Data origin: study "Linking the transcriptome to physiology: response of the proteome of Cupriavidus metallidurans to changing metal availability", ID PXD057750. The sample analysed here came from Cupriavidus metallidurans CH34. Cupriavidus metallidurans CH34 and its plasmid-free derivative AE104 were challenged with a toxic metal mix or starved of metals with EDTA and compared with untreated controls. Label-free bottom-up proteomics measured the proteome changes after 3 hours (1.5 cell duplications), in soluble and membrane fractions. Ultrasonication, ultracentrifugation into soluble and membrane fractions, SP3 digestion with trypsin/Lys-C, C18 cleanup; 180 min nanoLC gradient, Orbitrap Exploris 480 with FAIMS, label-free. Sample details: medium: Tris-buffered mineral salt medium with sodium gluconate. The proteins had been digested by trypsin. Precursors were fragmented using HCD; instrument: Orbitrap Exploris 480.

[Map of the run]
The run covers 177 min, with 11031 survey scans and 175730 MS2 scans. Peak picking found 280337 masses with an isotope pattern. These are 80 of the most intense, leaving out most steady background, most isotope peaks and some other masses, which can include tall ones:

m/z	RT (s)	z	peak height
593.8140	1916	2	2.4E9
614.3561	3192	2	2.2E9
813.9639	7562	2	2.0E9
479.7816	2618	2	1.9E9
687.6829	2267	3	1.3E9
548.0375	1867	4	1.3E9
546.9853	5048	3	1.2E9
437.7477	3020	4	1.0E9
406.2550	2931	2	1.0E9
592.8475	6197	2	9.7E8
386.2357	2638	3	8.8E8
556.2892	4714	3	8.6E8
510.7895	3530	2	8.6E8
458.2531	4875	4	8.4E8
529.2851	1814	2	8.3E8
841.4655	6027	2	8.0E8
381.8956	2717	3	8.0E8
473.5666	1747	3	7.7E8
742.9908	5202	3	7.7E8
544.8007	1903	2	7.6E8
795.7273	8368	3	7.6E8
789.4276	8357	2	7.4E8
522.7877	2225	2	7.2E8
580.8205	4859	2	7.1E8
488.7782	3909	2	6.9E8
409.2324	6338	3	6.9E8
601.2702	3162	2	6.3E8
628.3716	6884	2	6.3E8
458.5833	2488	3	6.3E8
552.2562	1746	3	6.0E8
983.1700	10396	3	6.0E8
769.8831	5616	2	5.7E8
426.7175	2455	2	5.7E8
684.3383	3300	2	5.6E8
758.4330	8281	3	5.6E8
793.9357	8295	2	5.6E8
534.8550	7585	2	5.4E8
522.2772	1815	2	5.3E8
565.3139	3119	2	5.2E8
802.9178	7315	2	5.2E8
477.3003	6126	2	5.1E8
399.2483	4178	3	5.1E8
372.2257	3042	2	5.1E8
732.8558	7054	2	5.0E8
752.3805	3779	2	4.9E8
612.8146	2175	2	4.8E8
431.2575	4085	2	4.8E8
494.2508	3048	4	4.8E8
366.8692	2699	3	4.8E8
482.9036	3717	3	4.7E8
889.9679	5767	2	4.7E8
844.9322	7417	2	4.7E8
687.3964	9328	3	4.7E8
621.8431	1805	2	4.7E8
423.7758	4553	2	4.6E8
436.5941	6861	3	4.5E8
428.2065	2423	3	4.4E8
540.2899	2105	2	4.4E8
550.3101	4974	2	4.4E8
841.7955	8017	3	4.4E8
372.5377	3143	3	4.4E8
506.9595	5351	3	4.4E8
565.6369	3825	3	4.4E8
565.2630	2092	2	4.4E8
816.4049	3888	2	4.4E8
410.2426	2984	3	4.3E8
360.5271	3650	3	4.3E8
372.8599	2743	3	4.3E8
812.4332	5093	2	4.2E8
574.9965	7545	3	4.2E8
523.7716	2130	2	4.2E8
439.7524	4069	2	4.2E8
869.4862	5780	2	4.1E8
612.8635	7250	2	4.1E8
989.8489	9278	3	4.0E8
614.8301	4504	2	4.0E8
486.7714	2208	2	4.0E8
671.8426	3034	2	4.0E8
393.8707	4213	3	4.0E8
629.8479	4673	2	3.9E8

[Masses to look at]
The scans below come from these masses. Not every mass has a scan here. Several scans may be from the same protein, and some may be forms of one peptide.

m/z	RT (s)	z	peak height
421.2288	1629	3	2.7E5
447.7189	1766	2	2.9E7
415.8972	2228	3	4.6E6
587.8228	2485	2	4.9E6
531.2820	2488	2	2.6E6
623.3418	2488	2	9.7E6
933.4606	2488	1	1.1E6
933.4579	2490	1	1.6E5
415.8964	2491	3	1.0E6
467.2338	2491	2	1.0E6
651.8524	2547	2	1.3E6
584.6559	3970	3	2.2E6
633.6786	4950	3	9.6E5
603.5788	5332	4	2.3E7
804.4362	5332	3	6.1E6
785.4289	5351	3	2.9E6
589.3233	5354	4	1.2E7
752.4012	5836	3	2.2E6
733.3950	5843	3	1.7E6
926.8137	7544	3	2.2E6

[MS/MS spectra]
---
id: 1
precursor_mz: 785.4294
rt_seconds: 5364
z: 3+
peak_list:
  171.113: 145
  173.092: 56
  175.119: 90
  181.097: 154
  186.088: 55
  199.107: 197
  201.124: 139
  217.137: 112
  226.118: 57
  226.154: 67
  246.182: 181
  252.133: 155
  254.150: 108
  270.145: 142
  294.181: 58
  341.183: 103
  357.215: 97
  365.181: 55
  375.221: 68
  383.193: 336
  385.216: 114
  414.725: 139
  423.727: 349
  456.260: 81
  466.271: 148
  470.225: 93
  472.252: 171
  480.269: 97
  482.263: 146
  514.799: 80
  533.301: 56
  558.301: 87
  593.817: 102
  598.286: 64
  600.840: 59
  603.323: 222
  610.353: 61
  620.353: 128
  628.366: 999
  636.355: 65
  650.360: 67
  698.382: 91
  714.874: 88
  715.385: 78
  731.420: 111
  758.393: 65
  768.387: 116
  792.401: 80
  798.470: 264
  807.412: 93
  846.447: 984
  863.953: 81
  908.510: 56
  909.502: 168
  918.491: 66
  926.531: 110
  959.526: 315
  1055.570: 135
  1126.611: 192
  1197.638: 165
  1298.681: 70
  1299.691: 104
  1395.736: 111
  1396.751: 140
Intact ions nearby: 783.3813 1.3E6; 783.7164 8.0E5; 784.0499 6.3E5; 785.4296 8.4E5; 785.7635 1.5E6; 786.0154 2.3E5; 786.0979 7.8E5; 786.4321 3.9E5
Proposed peptide: RVEAFKDIPTAAEQGLPGVEVK, firm, 99%
Matched peaks:
m/z 246.18: y2
m/z 375.22: y3
m/z 628.37: y6
m/z 798.47: y8
m/z 926.53: y9
m/z 1055.57: y10
m/z 1126.61: y11
m/z 1197.64: y12
m/z 1298.68: y13
m/z 1395.74: y14
m/z 698.38: y14^2+
m/z 385.22: b3
m/z 456.26: b4
m/z 603.32: b5
m/z 731.42: b6
m/z 846.45: b7
m/z 423.73: b7^2+
m/z 959.53: b8
m/z 480.27: b8^2+
m/z 1299.69: b12
m/z 650.36: b12^2+
m/z 714.87: b13^2+
m/z 807.41: b15^2+
m/z 863.95: b16^2+
m/z 357.22: y3-18
m/z 610.35: y6-18
m/z 908.51: y9-18
m/z 909.50: y9-17
m/z 414.73: b7-18^2+
m/z 171.11: internal-GL
m/z 173.09: internal-TA
m/z 181.10: internal-PT-18
m/z 186.09: internal-QG
m/z 199.11: internal-PT
m/z 252.13: internal-PTA-18
m/z 254.15: internal-PGV
m/z 270.15: internal-PTA
m/z 341.18: internal-PTAA
m/z 383.19: internal-PGVE
m/z 470.23: internal-PTAAE
m/z 482.26: internal-PGVEV
m/z 598.29: internal-PTAAEQ
m/z 1396.75: y14 isotope

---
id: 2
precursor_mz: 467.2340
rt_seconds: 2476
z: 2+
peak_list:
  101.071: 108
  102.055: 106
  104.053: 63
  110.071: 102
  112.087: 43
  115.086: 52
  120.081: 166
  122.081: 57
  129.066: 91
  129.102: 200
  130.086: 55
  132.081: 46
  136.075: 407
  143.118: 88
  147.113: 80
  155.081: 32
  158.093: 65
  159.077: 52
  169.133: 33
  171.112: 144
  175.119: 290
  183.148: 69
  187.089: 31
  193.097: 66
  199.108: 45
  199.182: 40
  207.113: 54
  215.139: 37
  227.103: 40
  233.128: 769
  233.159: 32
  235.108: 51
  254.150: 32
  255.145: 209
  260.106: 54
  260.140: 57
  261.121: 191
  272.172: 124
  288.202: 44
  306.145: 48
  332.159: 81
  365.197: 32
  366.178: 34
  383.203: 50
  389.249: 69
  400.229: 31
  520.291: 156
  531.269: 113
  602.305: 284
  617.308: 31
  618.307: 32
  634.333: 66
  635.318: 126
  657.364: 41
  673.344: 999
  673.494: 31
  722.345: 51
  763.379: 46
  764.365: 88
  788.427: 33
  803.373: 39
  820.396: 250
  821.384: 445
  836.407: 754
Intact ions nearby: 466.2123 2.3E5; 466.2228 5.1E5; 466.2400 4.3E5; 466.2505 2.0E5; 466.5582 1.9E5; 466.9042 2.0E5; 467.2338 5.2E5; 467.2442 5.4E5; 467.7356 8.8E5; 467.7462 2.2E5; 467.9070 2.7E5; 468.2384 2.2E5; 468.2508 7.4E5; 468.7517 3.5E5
Proposed peptide: PYAAMQPR, firm, 99%
Matched peaks:
m/z 175.12: y1
m/z 272.17: y2
m/z 400.23: y3
m/z 531.27: y4
m/z 602.31: y5
m/z 673.34: y6
m/z 836.41: y7
m/z 261.12: b2
m/z 332.16: b3
m/z 158.09: y1-17
m/z 255.15: y2-17
m/z 383.20: y3-17
m/z 233.13: a2
m/z 207.11: internal-YA-28
m/z 235.11: internal-YA
m/z 260.11: internal-MQ
m/z 306.15: internal-YAA
m/z 101.07: imm Q
m/z 104.05: imm M
m/z 112.09: imm R-17
m/z 136.08: imm Y

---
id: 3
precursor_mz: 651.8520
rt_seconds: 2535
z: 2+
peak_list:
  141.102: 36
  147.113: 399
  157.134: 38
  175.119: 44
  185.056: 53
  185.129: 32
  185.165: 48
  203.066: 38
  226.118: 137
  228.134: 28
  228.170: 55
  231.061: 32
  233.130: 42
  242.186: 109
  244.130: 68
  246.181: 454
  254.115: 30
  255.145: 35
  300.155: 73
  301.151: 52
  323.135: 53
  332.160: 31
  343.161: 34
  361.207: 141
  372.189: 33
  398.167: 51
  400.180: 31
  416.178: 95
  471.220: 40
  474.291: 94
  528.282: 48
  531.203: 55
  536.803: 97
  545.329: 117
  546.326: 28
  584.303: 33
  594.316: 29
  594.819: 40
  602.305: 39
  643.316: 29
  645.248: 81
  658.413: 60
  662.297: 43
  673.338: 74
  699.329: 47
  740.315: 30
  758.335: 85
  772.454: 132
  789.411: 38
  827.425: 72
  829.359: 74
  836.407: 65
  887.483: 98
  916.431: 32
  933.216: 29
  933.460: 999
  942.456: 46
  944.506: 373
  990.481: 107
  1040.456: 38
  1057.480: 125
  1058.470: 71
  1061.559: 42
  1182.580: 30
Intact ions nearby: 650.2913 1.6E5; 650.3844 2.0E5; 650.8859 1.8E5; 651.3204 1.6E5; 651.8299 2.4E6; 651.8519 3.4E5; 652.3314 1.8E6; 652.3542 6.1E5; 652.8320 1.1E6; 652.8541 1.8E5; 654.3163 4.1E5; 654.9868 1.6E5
Compared with scan 2, the neutral mass is about 369.24 Da heavier. Shared peaks include that scan's y1, y5, y6 and y7.
Proposed peptide: GALKPYAAMQPR, firm, 99%
Matched peaks:
m/z 175.12: y1
m/z 602.31: y5
m/z 673.34: y6
m/z 836.41: y7
m/z 933.46: y8
m/z 1061.56: y9
m/z 255.15: y2-17
m/z 916.43: y8-17
m/z 332.16: internal-PYA
m/z 662.30: internal-PYAAMQ

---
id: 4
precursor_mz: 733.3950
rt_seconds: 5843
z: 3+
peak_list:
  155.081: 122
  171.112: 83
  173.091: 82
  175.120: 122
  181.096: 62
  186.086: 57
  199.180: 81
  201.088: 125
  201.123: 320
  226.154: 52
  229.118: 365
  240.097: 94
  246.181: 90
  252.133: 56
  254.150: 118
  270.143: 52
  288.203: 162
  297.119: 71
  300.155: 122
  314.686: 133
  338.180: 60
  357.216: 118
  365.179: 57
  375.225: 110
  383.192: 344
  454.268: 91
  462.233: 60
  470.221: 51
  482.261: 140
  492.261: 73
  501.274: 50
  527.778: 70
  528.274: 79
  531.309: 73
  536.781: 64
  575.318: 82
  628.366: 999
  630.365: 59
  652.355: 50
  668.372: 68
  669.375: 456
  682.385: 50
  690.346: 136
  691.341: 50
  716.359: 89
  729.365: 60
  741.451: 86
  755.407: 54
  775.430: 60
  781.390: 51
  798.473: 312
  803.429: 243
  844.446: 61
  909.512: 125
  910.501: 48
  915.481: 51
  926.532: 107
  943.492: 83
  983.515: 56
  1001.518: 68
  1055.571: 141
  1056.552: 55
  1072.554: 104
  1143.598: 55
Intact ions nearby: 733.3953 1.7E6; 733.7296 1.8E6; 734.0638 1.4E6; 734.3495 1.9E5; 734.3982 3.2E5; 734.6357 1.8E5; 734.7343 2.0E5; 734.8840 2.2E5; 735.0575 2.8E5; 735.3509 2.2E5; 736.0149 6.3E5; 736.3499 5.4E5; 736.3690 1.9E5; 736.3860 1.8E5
Against scan 1, this peptide measures about 156.10 Da lighter. Recurring here: that scan's y2, y3, y6, y8, y9 and y10. Moved by the same mass: that scan's b3 to 229.12 (b2 here), b4 to 300.16 (b3 here), b6 to 575.32 (b5 here), b7 to 690.35 (b6 here), b8 to 803.43 (b7 here).
Proposed peptide: VEAFKDIPTAAEQGLPGVEVK, firm, 99%
Matched peaks:
m/z 246.18: y2
m/z 375.23: y3
m/z 531.31: y5
m/z 628.37: y6
m/z 314.69: y6^2+
m/z 741.45: y7
m/z 798.47: y8
m/z 926.53: y9
m/z 1055.57: y10
m/z 229.12: b2
m/z 300.16: b3
m/z 575.32: b5
m/z 690.35: b6
m/z 803.43: b7
m/z 1001.52: b9
m/z 501.27: b9^2+
m/z 1072.55: b10
m/z 536.78: b10^2+
m/z 1143.60: b11
m/z 729.37: b14^2+
m/z 357.22: y3-18
m/z 909.51: y9-17
m/z 983.52: b9-18
m/z 492.26: b9-18^2+
m/z 527.78: b10-18^2+
m/z 528.27: b10-17^2+
m/z 201.12: a2
m/z 775.43: a7
m/z 155.08: internal-PG
m/z 171.11: internal-GL
m/z 173.09: internal-TA
m/z 186.09: internal-QG
m/z 201.09: internal-EA
m/z 252.13: internal-PTA-18
m/z 254.15: internal-PGV
m/z 270.14: internal-PTA
m/z 383.19: internal-PGVE
m/z 454.27: internal-KDIP
m/z 462.23: internal-AFKD
m/z 470.22: internal-PTAAE
m/z 482.26: internal-PGVEV

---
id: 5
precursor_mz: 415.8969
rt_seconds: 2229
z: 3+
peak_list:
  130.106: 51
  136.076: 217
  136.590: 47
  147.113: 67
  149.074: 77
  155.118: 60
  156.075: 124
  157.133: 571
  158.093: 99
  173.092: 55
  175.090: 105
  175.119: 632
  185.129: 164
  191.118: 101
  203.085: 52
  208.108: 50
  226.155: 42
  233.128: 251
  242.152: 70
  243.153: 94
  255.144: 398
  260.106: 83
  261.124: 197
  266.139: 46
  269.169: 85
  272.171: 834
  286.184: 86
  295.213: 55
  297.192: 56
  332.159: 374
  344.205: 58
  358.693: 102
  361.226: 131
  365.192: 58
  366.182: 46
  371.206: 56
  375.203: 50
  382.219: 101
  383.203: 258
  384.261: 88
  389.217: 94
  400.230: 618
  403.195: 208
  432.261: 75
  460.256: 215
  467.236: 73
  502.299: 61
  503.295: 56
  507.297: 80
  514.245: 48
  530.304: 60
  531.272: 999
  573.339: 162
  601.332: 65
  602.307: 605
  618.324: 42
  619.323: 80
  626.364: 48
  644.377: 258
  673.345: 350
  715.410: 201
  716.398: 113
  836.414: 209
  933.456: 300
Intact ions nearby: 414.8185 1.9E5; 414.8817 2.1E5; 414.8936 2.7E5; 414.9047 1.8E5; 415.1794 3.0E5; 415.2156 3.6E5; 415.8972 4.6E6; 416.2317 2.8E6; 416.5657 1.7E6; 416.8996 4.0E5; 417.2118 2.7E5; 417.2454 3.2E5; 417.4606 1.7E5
Against scan 3, this peptide measures about 57.02 Da lighter. Shared peaks include scan 3's y1, y5, y6, y7 and y8.
Proposed peptide: ALKPYAAMQPR, firm, 99%
Matched peaks:
m/z 175.12: y1
m/z 272.17: y2
m/z 136.59: y2^2+
m/z 400.23: y3
m/z 531.27: y4
m/z 266.14: y4^2+
m/z 602.31: y5
m/z 673.35: y6
m/z 836.41: y7
m/z 933.46: y8
m/z 467.24: y8^2+
m/z 185.13: b2
m/z 573.34: b5
m/z 644.38: b6
m/z 715.41: b7
m/z 158.09: y1-17
m/z 255.14: y2-17
m/z 382.22: y3-18
m/z 383.20: y3-17
m/z 514.25: y4-17
m/z 295.21: b3-18
m/z 626.36: b6-18
m/z 157.13: a2
m/z 175.09: internal-AM-28
m/z 203.09: internal-AM
m/z 226.16: internal-KP
m/z 233.13: internal-PY-28
m/z 260.11: internal-MQ
m/z 261.12: internal-PY
m/z 332.16: internal-PYA
m/z 389.22: internal-KPY
m/z 403.20: internal-PYAA
m/z 460.26: internal-KPYA
m/z 502.30: internal-LKPY
m/z 136.08: imm Y

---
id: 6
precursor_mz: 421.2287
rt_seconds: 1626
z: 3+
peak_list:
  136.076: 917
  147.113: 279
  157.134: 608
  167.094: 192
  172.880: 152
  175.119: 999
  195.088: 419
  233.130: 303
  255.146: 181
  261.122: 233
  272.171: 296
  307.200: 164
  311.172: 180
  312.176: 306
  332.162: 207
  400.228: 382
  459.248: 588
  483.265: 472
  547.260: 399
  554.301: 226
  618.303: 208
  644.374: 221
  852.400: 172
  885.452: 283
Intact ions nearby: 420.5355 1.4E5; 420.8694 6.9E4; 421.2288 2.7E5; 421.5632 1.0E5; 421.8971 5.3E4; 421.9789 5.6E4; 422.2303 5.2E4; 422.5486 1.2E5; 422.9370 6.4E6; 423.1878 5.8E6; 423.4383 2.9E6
Relative to scan 5, this peptide measures about 16.00 Da heavier. Recurring here: that scan's b6, y1, y2 and y3. Shifted by that mass: that scan's y4 to 547.26, y5 to 618.30, y7 to 852.40.
Proposed peptide: ALKPYAAM(ox)QPR, firm, 99%
Matched peaks:
m/z 175.12: y1
m/z 272.17: y2
m/z 400.23: y3
m/z 547.26: y4
m/z 618.30: y5
m/z 852.40: y7
m/z 644.37: b6
m/z 255.15: y2-17
m/z 483.27: y4-64
m/z 554.30: y5-64
m/z 885.45: y8-64
m/z 157.13: a2
m/z 233.13: internal-PY-28
m/z 261.12: internal-PY
m/z 332.16: internal-PYA
m/z 136.08: imm Y

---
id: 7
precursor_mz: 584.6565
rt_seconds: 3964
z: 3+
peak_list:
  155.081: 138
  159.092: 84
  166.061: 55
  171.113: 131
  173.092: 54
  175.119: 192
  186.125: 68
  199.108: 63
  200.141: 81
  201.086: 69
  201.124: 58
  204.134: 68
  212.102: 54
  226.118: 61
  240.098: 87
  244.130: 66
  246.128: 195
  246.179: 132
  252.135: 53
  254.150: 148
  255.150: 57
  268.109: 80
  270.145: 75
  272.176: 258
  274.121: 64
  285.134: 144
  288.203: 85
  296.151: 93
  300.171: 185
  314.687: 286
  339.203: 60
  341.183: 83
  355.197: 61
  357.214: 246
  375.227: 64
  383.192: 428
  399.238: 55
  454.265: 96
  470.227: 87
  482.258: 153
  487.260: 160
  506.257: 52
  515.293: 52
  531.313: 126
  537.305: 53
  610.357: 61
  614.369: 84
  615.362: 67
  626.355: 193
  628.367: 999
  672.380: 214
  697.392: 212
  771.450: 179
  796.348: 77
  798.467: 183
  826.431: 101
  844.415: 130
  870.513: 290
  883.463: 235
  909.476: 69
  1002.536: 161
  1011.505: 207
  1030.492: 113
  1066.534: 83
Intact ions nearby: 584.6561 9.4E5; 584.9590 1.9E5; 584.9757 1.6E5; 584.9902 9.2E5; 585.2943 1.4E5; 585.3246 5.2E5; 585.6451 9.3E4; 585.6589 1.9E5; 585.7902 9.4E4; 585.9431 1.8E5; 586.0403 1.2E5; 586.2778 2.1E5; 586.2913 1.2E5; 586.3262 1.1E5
Compared with scan 4, the neutral mass is about 446.22 Da lighter. The peaks in common include scan 4's y2, y3, y5, y6, y6^2+ and y8. Moved by the same mass, divided by the ion's charge: scan 4's b6 to 244.13 (b2 here), b7 to 357.21 (b3 here), b11 to 697.39 (b7 here), b14^2+ to 506.26 (b10^2+ here).
Proposed peptide: KDIPTAAEQGLPGVEVK, firm, 99%
Matched peaks:
m/z 246.18: y2
m/z 375.23: y3
m/z 531.31: y5
m/z 628.37: y6
m/z 314.69: y6^2+
m/z 798.47: y8
m/z 244.13: b2
m/z 357.21: b3
m/z 454.27: b4
m/z 626.36: b6
m/z 697.39: b7
m/z 826.43: b8
m/z 1011.51: b10
m/z 506.26: b10^2+
m/z 610.36: y6-18
m/z 226.12: b2-18
m/z 339.20: b3-18
m/z 537.31: b5-18
m/z 252.14: internal-PTA-18
m/z 254.15: internal-PGV
m/z 270.15: internal-PTA
m/z 341.18: internal-PTAA
m/z 383.19: internal-PGVE
m/z 470.23: internal-PTAAE
m/z 482.26: internal-PGVEV

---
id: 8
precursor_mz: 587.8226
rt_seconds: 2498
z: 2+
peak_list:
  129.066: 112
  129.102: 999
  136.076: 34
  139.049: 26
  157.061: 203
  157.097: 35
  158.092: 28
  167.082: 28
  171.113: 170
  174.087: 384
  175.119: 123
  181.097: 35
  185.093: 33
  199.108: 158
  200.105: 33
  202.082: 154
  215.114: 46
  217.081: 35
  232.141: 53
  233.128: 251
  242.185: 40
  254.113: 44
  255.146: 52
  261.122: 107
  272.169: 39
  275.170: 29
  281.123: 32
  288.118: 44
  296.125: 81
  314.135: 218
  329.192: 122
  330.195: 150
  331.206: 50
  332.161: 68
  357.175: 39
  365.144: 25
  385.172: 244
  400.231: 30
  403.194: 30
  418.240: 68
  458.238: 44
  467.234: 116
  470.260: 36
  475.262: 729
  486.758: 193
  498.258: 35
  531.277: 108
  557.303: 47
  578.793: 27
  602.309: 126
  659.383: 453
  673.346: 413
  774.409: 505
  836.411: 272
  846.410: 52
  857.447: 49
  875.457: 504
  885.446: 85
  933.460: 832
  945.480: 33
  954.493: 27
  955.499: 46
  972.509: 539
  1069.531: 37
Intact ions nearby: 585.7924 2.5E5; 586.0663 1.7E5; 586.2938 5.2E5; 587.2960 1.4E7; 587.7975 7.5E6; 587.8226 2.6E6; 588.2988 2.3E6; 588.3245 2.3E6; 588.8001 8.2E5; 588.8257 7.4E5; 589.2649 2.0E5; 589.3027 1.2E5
Compared with scan 5, this peptide measures about 71.04 Da lighter. The peaks in common include that scan's y2, y3, y4, y5, y6, y7, y8 and y8^2+.
Proposed peptide: LKPYAAMQPR, firm, 99%
Matched peaks:
m/z 175.12: y1
m/z 272.17: y2
m/z 400.23: y3
m/z 531.28: y4
m/z 602.31: y5
m/z 673.35: y6
m/z 836.41: y7
m/z 933.46: y8
m/z 467.23: y8^2+
m/z 242.19: b2
m/z 158.09: y1-17
m/z 255.15: y2-17
m/z 332.16: internal-PYA
m/z 136.08: imm Y

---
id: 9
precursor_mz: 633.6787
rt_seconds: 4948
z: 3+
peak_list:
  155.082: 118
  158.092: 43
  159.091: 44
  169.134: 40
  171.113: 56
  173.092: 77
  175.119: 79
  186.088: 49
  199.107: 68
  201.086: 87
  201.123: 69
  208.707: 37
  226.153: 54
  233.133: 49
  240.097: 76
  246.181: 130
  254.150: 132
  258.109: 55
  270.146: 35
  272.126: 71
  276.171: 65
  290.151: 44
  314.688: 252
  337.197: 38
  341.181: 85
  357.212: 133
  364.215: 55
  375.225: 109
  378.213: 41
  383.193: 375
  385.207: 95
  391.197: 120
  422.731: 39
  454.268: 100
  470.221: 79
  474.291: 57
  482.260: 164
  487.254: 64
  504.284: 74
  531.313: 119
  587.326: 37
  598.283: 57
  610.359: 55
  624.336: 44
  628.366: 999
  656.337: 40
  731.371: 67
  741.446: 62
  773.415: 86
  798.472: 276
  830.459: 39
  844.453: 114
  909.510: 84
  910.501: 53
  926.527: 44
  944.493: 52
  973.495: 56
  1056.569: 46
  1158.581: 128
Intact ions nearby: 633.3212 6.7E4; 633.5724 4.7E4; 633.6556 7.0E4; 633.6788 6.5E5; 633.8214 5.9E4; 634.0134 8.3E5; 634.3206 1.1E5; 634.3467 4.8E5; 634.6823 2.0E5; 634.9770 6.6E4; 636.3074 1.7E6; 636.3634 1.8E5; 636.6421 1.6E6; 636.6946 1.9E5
Compared with scan 7, the neutral mass is about 147.07 Da heavier. Shared peaks include scan 7's y2, y3, y5, y6, y6^2+ and y8. Shifted by that mass: scan 7's b2 to 391.20 (b3 here), b3 to 504.28 (b4 here), b6 to 773.42 (b7 here), b7 to 844.45 (b8 here), b8 to 973.50 (b9 here).
Proposed peptide: FKDIPTAAEQGLPGVEVK, firm, 99%
Matched peaks:
m/z 246.18: y2
m/z 375.23: y3
m/z 474.29: y4
m/z 531.31: y5
m/z 628.37: y6
m/z 314.69: y6^2+
m/z 741.45: y7
m/z 798.47: y8
m/z 926.53: y9
m/z 276.17: b2
m/z 391.20: b3
m/z 504.28: b4
m/z 773.42: b7
m/z 844.45: b8
m/z 422.73: b8^2+
m/z 973.50: b9
m/z 487.25: b9^2+
m/z 1158.58: b11
m/z 357.21: y3-18
m/z 610.36: y6-18
m/z 909.51: y9-17
m/z 378.21: b7-18^2+
m/z 155.08: internal-PG
m/z 158.09: internal-QG-28
m/z 171.11: internal-GL
m/z 173.09: internal-TA
m/z 186.09: internal-QG
m/z 199.11: internal-PT
m/z 201.09: internal-AE
m/z 240.10: internal-EQ-18
m/z 254.15: internal-PGV
m/z 258.11: internal-EQ
m/z 270.15: internal-PTA
m/z 272.13: internal-AAE
m/z 341.18: internal-PTAA
m/z 383.19: internal-PGVE
m/z 385.21: internal-GVEV
m/z 454.27: internal-KDIP
m/z 470.22: internal-PTAAE
m/z 482.26: internal-PGVEV
m/z 598.28: internal-PTAAEQ

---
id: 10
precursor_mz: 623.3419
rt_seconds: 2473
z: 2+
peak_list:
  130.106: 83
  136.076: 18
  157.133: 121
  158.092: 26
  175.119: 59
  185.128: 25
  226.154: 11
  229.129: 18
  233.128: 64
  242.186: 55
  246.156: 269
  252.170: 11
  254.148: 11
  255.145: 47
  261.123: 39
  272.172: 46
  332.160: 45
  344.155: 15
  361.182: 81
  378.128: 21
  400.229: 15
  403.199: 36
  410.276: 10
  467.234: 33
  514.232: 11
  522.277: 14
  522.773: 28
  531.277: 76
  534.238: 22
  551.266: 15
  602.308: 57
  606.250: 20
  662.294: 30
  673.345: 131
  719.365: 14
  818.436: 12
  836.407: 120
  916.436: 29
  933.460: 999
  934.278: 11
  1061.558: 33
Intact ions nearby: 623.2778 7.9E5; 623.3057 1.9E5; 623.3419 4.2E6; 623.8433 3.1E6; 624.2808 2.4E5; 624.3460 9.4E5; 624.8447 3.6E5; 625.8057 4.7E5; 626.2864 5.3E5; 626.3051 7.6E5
The same neutral mass as scan 5, in a different charge state, but 4 min later. Shared peaks include that scan's y1, y2, y3, y5, y6, y7, y8 and y8^2+.
Proposed peptide: ALKPYAAMQPR, firm, 99%
Matched peaks:
m/z 175.12: y1
m/z 272.17: y2
m/z 400.23: y3
m/z 602.31: y5
m/z 673.35: y6
m/z 836.41: y7
m/z 933.46: y8
m/z 467.23: y8^2+
m/z 1061.56: y9
m/z 185.13: b2
m/z 410.28: b4
m/z 158.09: y1-17
m/z 255.15: y2-17
m/z 916.44: y8-17
m/z 522.77: y9-17^2+
m/z 157.13: a2
m/z 226.15: internal-KP
m/z 233.13: internal-PY-28
m/z 242.19: internal-LK
m/z 261.12: internal-PY
m/z 332.16: internal-PYA
m/z 403.20: internal-PYAA
m/z 534.24: internal-PYAAM
m/z 662.29: internal-PYAAMQ
m/z 136.08: imm Y

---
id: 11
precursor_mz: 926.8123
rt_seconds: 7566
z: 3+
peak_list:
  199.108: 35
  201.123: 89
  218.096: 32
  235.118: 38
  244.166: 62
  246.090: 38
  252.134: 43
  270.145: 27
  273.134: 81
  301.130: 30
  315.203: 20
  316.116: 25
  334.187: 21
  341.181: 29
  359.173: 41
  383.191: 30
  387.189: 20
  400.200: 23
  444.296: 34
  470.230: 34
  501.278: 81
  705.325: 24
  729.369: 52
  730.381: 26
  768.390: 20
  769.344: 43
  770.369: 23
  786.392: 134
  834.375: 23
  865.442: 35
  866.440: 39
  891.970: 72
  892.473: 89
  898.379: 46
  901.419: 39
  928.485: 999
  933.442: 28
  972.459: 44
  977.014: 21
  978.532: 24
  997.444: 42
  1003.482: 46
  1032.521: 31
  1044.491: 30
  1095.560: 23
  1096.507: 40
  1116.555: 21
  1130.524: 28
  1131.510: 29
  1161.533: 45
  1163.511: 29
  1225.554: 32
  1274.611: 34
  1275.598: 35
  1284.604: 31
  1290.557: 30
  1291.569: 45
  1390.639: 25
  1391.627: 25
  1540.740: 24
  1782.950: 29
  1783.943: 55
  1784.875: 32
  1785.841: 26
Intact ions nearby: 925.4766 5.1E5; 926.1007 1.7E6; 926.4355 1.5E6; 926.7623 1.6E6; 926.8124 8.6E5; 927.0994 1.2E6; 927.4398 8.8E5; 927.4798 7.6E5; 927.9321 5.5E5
Proposed peptide: DIPTAAEQGLPGVEVK(cam)IWHAMYAPK, speculative, 35%
Matched peaks:
m/z 244.17: y2
m/z 315.20: y3
m/z 1003.48: y8
m/z 1116.56: y9
m/z 1782.95: y15
m/z 891.97: y15^2+
m/z 977.01: y17^2+
m/z 201.12: a2
m/z 892.47: y15^2+ isotope
m/z 1783.94: y15 isotope

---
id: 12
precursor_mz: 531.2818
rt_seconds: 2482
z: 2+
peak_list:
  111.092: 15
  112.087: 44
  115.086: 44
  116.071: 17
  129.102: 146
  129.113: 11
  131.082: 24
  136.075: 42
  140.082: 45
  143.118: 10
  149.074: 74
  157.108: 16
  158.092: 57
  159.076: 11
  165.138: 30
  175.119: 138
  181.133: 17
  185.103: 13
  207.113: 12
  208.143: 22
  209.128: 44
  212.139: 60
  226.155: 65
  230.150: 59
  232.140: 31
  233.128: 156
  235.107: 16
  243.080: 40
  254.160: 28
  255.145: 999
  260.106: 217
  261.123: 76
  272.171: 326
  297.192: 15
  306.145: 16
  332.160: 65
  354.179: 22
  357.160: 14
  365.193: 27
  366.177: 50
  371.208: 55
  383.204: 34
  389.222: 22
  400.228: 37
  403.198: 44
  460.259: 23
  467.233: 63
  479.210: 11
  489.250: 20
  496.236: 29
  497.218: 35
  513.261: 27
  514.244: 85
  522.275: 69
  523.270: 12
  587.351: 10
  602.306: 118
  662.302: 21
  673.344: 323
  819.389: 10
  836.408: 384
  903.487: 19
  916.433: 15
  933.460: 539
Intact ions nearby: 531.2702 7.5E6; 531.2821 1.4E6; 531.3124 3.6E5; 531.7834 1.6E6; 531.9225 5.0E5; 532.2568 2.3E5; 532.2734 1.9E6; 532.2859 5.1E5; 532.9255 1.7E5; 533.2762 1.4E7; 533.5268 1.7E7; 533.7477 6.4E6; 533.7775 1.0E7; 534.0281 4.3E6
Relative to scan 8, the neutral mass is about 113.08 Da lighter. Recurring here: that scan's y1, y2, y3, y5, y6, y7, y8 and y8^2+.
Proposed peptide: KPYAAMQPR, firm, 99%
Matched peaks:
m/z 175.12: y1
m/z 272.17: y2
m/z 400.23: y3
m/z 602.31: y5
m/z 673.34: y6
m/z 836.41: y7
m/z 933.46: y8
m/z 467.23: y8^2+
m/z 226.16: b2
m/z 389.22: b3
m/z 460.26: b4
m/z 157.11: y1-18
m/z 158.09: y1-17
m/z 254.16: y2-18
m/z 255.15: y2-17
m/z 383.20: y3-17
m/z 513.26: y4-18
m/z 514.24: y4-17
m/z 916.43: y8-17
m/z 208.14: b2-18
m/z 209.13: b2-17
m/z 371.21: b3-18
m/z 522.28: precursor-18^2+
m/z 207.11: internal-YA-28
m/z 233.13: internal-PY-28
m/z 235.11: internal-YA
m/z 260.11: internal-MQ
m/z 261.12: internal-PY
m/z 306.15: internal-YAA
m/z 332.16: internal-PYA
m/z 357.16: internal-MQP
m/z 403.20: internal-PYAA
m/z 112.09: imm R-17
m/z 129.11: imm R
m/z 136.08: imm Y

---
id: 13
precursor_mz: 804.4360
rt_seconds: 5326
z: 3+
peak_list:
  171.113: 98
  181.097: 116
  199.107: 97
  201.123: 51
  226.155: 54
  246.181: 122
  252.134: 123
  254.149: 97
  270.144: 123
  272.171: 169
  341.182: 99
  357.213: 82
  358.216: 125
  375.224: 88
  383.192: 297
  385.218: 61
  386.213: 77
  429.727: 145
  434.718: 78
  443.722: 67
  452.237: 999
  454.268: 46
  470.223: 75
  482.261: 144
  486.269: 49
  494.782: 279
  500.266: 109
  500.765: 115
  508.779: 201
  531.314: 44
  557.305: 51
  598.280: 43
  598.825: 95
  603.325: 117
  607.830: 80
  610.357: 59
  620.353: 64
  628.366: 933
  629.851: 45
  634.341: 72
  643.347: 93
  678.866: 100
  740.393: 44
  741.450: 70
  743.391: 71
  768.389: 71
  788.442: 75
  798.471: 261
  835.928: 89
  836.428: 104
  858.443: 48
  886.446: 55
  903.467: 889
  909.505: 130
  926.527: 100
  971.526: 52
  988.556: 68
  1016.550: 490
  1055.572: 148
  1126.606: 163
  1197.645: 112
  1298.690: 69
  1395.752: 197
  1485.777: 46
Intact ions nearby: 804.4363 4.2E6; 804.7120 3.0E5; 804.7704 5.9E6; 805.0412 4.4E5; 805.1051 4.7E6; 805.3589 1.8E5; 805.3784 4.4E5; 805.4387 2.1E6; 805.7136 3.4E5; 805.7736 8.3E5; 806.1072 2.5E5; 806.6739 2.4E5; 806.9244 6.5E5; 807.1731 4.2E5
Relative to scan 1, the neutral mass is about 57.02 Da heavier. The peaks in common include scan 1's y6, y8, y9, y10, y11, y12, y13 and y14. Moved by the same mass, divided by the ion's charge: scan 1's b6 to 788.44, b7 to 903.47, b7^2+ to 452.24, b8 to 1016.55, b8^2+ to 508.78.
Proposed peptide: RVEAFK(cam)DIPTAAEQGLPGVEVK, good, 90%
Matched peaks:
m/z 246.18: y2
m/z 375.22: y3
m/z 531.31: y5
m/z 628.37: y6
m/z 741.45: y7
m/z 798.47: y8
m/z 926.53: y9
m/z 1055.57: y10
m/z 1126.61: y11
m/z 1197.65: y12
m/z 1298.69: y13
m/z 1395.75: y14
m/z 385.22: b3
m/z 603.33: b5
m/z 788.44: b6
m/z 903.47: b7
m/z 452.24: b7^2+
m/z 1016.55: b8
m/z 508.78: b8^2+
m/z 557.31: b9^2+
m/z 607.83: b10^2+
m/z 643.35: b11^2+
m/z 678.87: b12^2+
m/z 1485.78: b13
m/z 743.39: b13^2+
m/z 835.93: b15^2+
m/z 357.21: y3-18
m/z 610.36: y6-18
m/z 909.51: y9-17
m/z 386.21: b6-17^2+
m/z 886.45: b7-17
m/z 443.72: b7-17^2+
m/z 500.27: b8-17^2+
m/z 598.83: b10-18^2+
m/z 634.34: b11-18^2+
m/z 988.56: a8
m/z 171.11: internal-GL
m/z 181.10: internal-PT-18
m/z 199.11: internal-PT
m/z 252.13: internal-PTA-18
m/z 254.15: internal-PGV
m/z 270.14: internal-PTA
m/z 341.18: internal-PTAA
m/z 383.19: internal-PGVE
m/z 470.22: internal-PTAAE
m/z 482.26: internal-PGVEV
m/z 598.28: internal-PTAAEQ
m/z 500.77: b8-17^2+ isotope
m/z 836.43: b15^2+ isotope

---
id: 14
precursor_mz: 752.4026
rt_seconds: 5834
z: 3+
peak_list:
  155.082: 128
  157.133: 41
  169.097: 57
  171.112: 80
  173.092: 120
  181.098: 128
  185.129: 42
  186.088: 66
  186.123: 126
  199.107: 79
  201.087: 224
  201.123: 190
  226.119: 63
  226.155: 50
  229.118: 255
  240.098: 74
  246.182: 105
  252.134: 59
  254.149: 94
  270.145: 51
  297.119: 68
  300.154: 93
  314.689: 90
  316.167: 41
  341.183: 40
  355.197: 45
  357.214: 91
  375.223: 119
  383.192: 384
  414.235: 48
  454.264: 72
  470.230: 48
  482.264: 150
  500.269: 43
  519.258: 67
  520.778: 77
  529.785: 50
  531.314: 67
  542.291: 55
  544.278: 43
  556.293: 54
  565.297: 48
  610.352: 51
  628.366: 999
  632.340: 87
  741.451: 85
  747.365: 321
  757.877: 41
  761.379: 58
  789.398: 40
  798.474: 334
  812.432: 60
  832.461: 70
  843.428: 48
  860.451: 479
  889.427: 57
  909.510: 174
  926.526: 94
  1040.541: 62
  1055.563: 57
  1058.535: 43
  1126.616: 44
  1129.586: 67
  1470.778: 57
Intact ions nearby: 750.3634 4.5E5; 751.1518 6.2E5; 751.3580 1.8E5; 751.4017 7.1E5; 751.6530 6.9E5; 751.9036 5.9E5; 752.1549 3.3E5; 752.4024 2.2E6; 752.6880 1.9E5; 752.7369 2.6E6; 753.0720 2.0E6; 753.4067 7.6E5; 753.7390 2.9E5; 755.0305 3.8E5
Relative to scan 4, the neutral mass is about 57.02 Da heavier. Recurring here: scan 4's y3, y5, y6, y6^2+, y7, y8, y9 and y10. Moved by the same mass, divided by the ion's charge: scan 4's b5 to 632.34, b6 to 747.37, b7 to 860.45, b9^2+ to 529.79, b10 to 1129.59.
Proposed peptide: VEAFK(cam)DIPTAAEQGLPGVEVK, fair, 70%
Matched peaks:
m/z 246.18: y2
m/z 375.22: y3
m/z 531.31: y5
m/z 628.37: y6
m/z 314.69: y6^2+
m/z 741.45: y7
m/z 798.47: y8
m/z 926.53: y9
m/z 1055.56: y10
m/z 1126.62: y11
m/z 812.43: y16^2+
m/z 229.12: b2
m/z 300.15: b3
m/z 632.34: b5
m/z 747.37: b6
m/z 860.45: b7
m/z 529.79: b9^2+
m/z 1129.59: b10
m/z 565.30: b10^2+
m/z 757.88: b14^2+
m/z 357.21: y3-18
m/z 610.35: y6-18
m/z 909.51: y9-17
m/z 843.43: b7-17
m/z 1040.54: b9-18
m/z 520.78: b9-18^2+
m/z 556.29: b10-18^2+
m/z 201.12: a2
m/z 832.46: a7
m/z 155.08: internal-PG
m/z 171.11: internal-GL
m/z 173.09: internal-TA
m/z 181.10: internal-PT-18
m/z 186.09: internal-QG
m/z 199.11: internal-PT
m/z 201.09: internal-EA
m/z 252.13: internal-PTA-18
m/z 254.15: internal-PGV
m/z 270.15: internal-PTA
m/z 341.18: internal-PTAA
m/z 383.19: internal-PGVE
m/z 414.24: internal-K(cam)DI
m/z 482.26: internal-PGVEV
m/z 519.26: internal-AFK(cam)D

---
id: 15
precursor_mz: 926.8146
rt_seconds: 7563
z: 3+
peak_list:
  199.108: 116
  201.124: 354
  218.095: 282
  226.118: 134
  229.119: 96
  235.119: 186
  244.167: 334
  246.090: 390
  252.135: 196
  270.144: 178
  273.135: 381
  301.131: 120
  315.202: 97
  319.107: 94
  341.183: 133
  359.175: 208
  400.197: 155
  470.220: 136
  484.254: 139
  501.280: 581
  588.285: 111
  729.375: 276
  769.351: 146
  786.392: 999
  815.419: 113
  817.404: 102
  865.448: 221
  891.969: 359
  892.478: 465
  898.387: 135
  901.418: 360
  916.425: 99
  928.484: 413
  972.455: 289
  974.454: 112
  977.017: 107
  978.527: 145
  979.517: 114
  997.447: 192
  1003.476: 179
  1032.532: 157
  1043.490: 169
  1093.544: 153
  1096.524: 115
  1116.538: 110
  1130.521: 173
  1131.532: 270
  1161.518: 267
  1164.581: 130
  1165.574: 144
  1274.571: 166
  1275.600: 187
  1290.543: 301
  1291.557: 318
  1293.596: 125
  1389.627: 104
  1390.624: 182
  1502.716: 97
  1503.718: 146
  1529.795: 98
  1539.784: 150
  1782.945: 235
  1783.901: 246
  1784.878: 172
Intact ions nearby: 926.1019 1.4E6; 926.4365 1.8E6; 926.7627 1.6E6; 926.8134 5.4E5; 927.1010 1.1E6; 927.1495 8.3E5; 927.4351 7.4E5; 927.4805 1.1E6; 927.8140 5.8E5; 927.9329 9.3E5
Proposed peptide: DIPTAAEQGLPGVEVK(cam)IWHAMYAPK, tentative, 40%
Matched peaks:
m/z 244.17: y2
m/z 315.20: y3
m/z 817.40: y7
m/z 1003.48: y8
m/z 1529.80: y12
m/z 1782.95: y15
m/z 891.97: y15^2+
m/z 977.02: y17^2+
m/z 229.12: b2
m/z 1093.54: b11
m/z 1032.53: y18-17^2+
m/z 201.12: a2
m/z 892.48: y15^2+ isotope

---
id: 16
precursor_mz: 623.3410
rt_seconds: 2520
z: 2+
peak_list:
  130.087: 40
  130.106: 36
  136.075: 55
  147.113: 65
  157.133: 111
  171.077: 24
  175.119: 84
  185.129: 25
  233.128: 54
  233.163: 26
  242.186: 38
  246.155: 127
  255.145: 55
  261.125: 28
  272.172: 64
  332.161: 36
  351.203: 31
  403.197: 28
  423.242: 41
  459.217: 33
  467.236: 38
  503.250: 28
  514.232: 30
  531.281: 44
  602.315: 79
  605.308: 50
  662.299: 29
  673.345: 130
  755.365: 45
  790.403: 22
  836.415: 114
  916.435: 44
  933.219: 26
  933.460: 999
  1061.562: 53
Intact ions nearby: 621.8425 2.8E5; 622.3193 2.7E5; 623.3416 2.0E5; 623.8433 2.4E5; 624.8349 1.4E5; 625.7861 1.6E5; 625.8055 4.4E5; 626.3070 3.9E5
The same neutral mass as scan 5, at another charge, but 5 min later. Recurring here: scan 5's y1, y2, y4, y5, y6, y7, y8 and y8^2+.
Proposed peptide: ALKPYAAMQPR, firm, 99%
Matched peaks:
m/z 175.12: y1
m/z 272.17: y2
m/z 531.28: y4
m/z 602.32: y5
m/z 673.35: y6
m/z 836.42: y7
m/z 933.46: y8
m/z 467.24: y8^2+
m/z 1061.56: y9
m/z 185.13: b2
m/z 255.15: y2-17
m/z 916.44: y8-17
m/z 157.13: a2
m/z 233.13: internal-PY-28
m/z 242.19: internal-LK
m/z 261.13: internal-PY
m/z 332.16: internal-PYA
m/z 403.20: internal-PYAA
m/z 662.30: internal-PYAAMQ
m/z 136.08: imm Y

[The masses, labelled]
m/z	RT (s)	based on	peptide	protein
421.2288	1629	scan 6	ALKPYAAM(ox)QPR	bug
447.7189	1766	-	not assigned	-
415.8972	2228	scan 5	ALKPYAAMQPR	bug
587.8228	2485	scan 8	LKPYAAMQPR	bug
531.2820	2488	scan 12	KPYAAMQPR	bug
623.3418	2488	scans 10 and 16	ALKPYAAMQPR	bug
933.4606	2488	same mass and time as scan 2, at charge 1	PYAAMQPR	bug
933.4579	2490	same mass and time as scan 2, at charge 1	PYAAMQPR	bug
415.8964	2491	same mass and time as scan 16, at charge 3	ALKPYAAMQPR	bug
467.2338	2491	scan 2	PYAAMQPR	bug
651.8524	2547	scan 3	GALKPYAAMQPR	bug
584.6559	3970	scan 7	KDIPTAAEQGLPGVEVK	bug
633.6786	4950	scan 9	FKDIPTAAEQGLPGVEVK	bug
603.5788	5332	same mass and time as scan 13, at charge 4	RVEAFK(cam)DIPTAAEQGLPGVEVK	bug
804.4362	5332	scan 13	RVEAFK(cam)DIPTAAEQGLPGVEVK	bug
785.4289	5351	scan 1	RVEAFKDIPTAAEQGLPGVEVK	bug
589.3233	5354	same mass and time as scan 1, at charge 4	RVEAFKDIPTAAEQGLPGVEVK	bug
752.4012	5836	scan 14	VEAFK(cam)DIPTAAEQGLPGVEVK (uncertain)	bug, if the peptide is right
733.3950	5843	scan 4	VEAFKDIPTAAEQGLPGVEVK	bug
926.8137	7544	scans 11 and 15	DIPTAAEQGLPGVEVK(cam)IWHAMYAPK (only a guess)	bug, if the peptide is right

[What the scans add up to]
- Scans 1, 2, 3, 4, 5, 6, 7, 8, 9, 10, 12, 13 and 16: 9 peptides of Extra-cytoplasmic Solute Receptor (bug, Q1LS60). These scans cover residues 218-251 of its 328 residues. Scans 11, 14 and 15 may belong here too.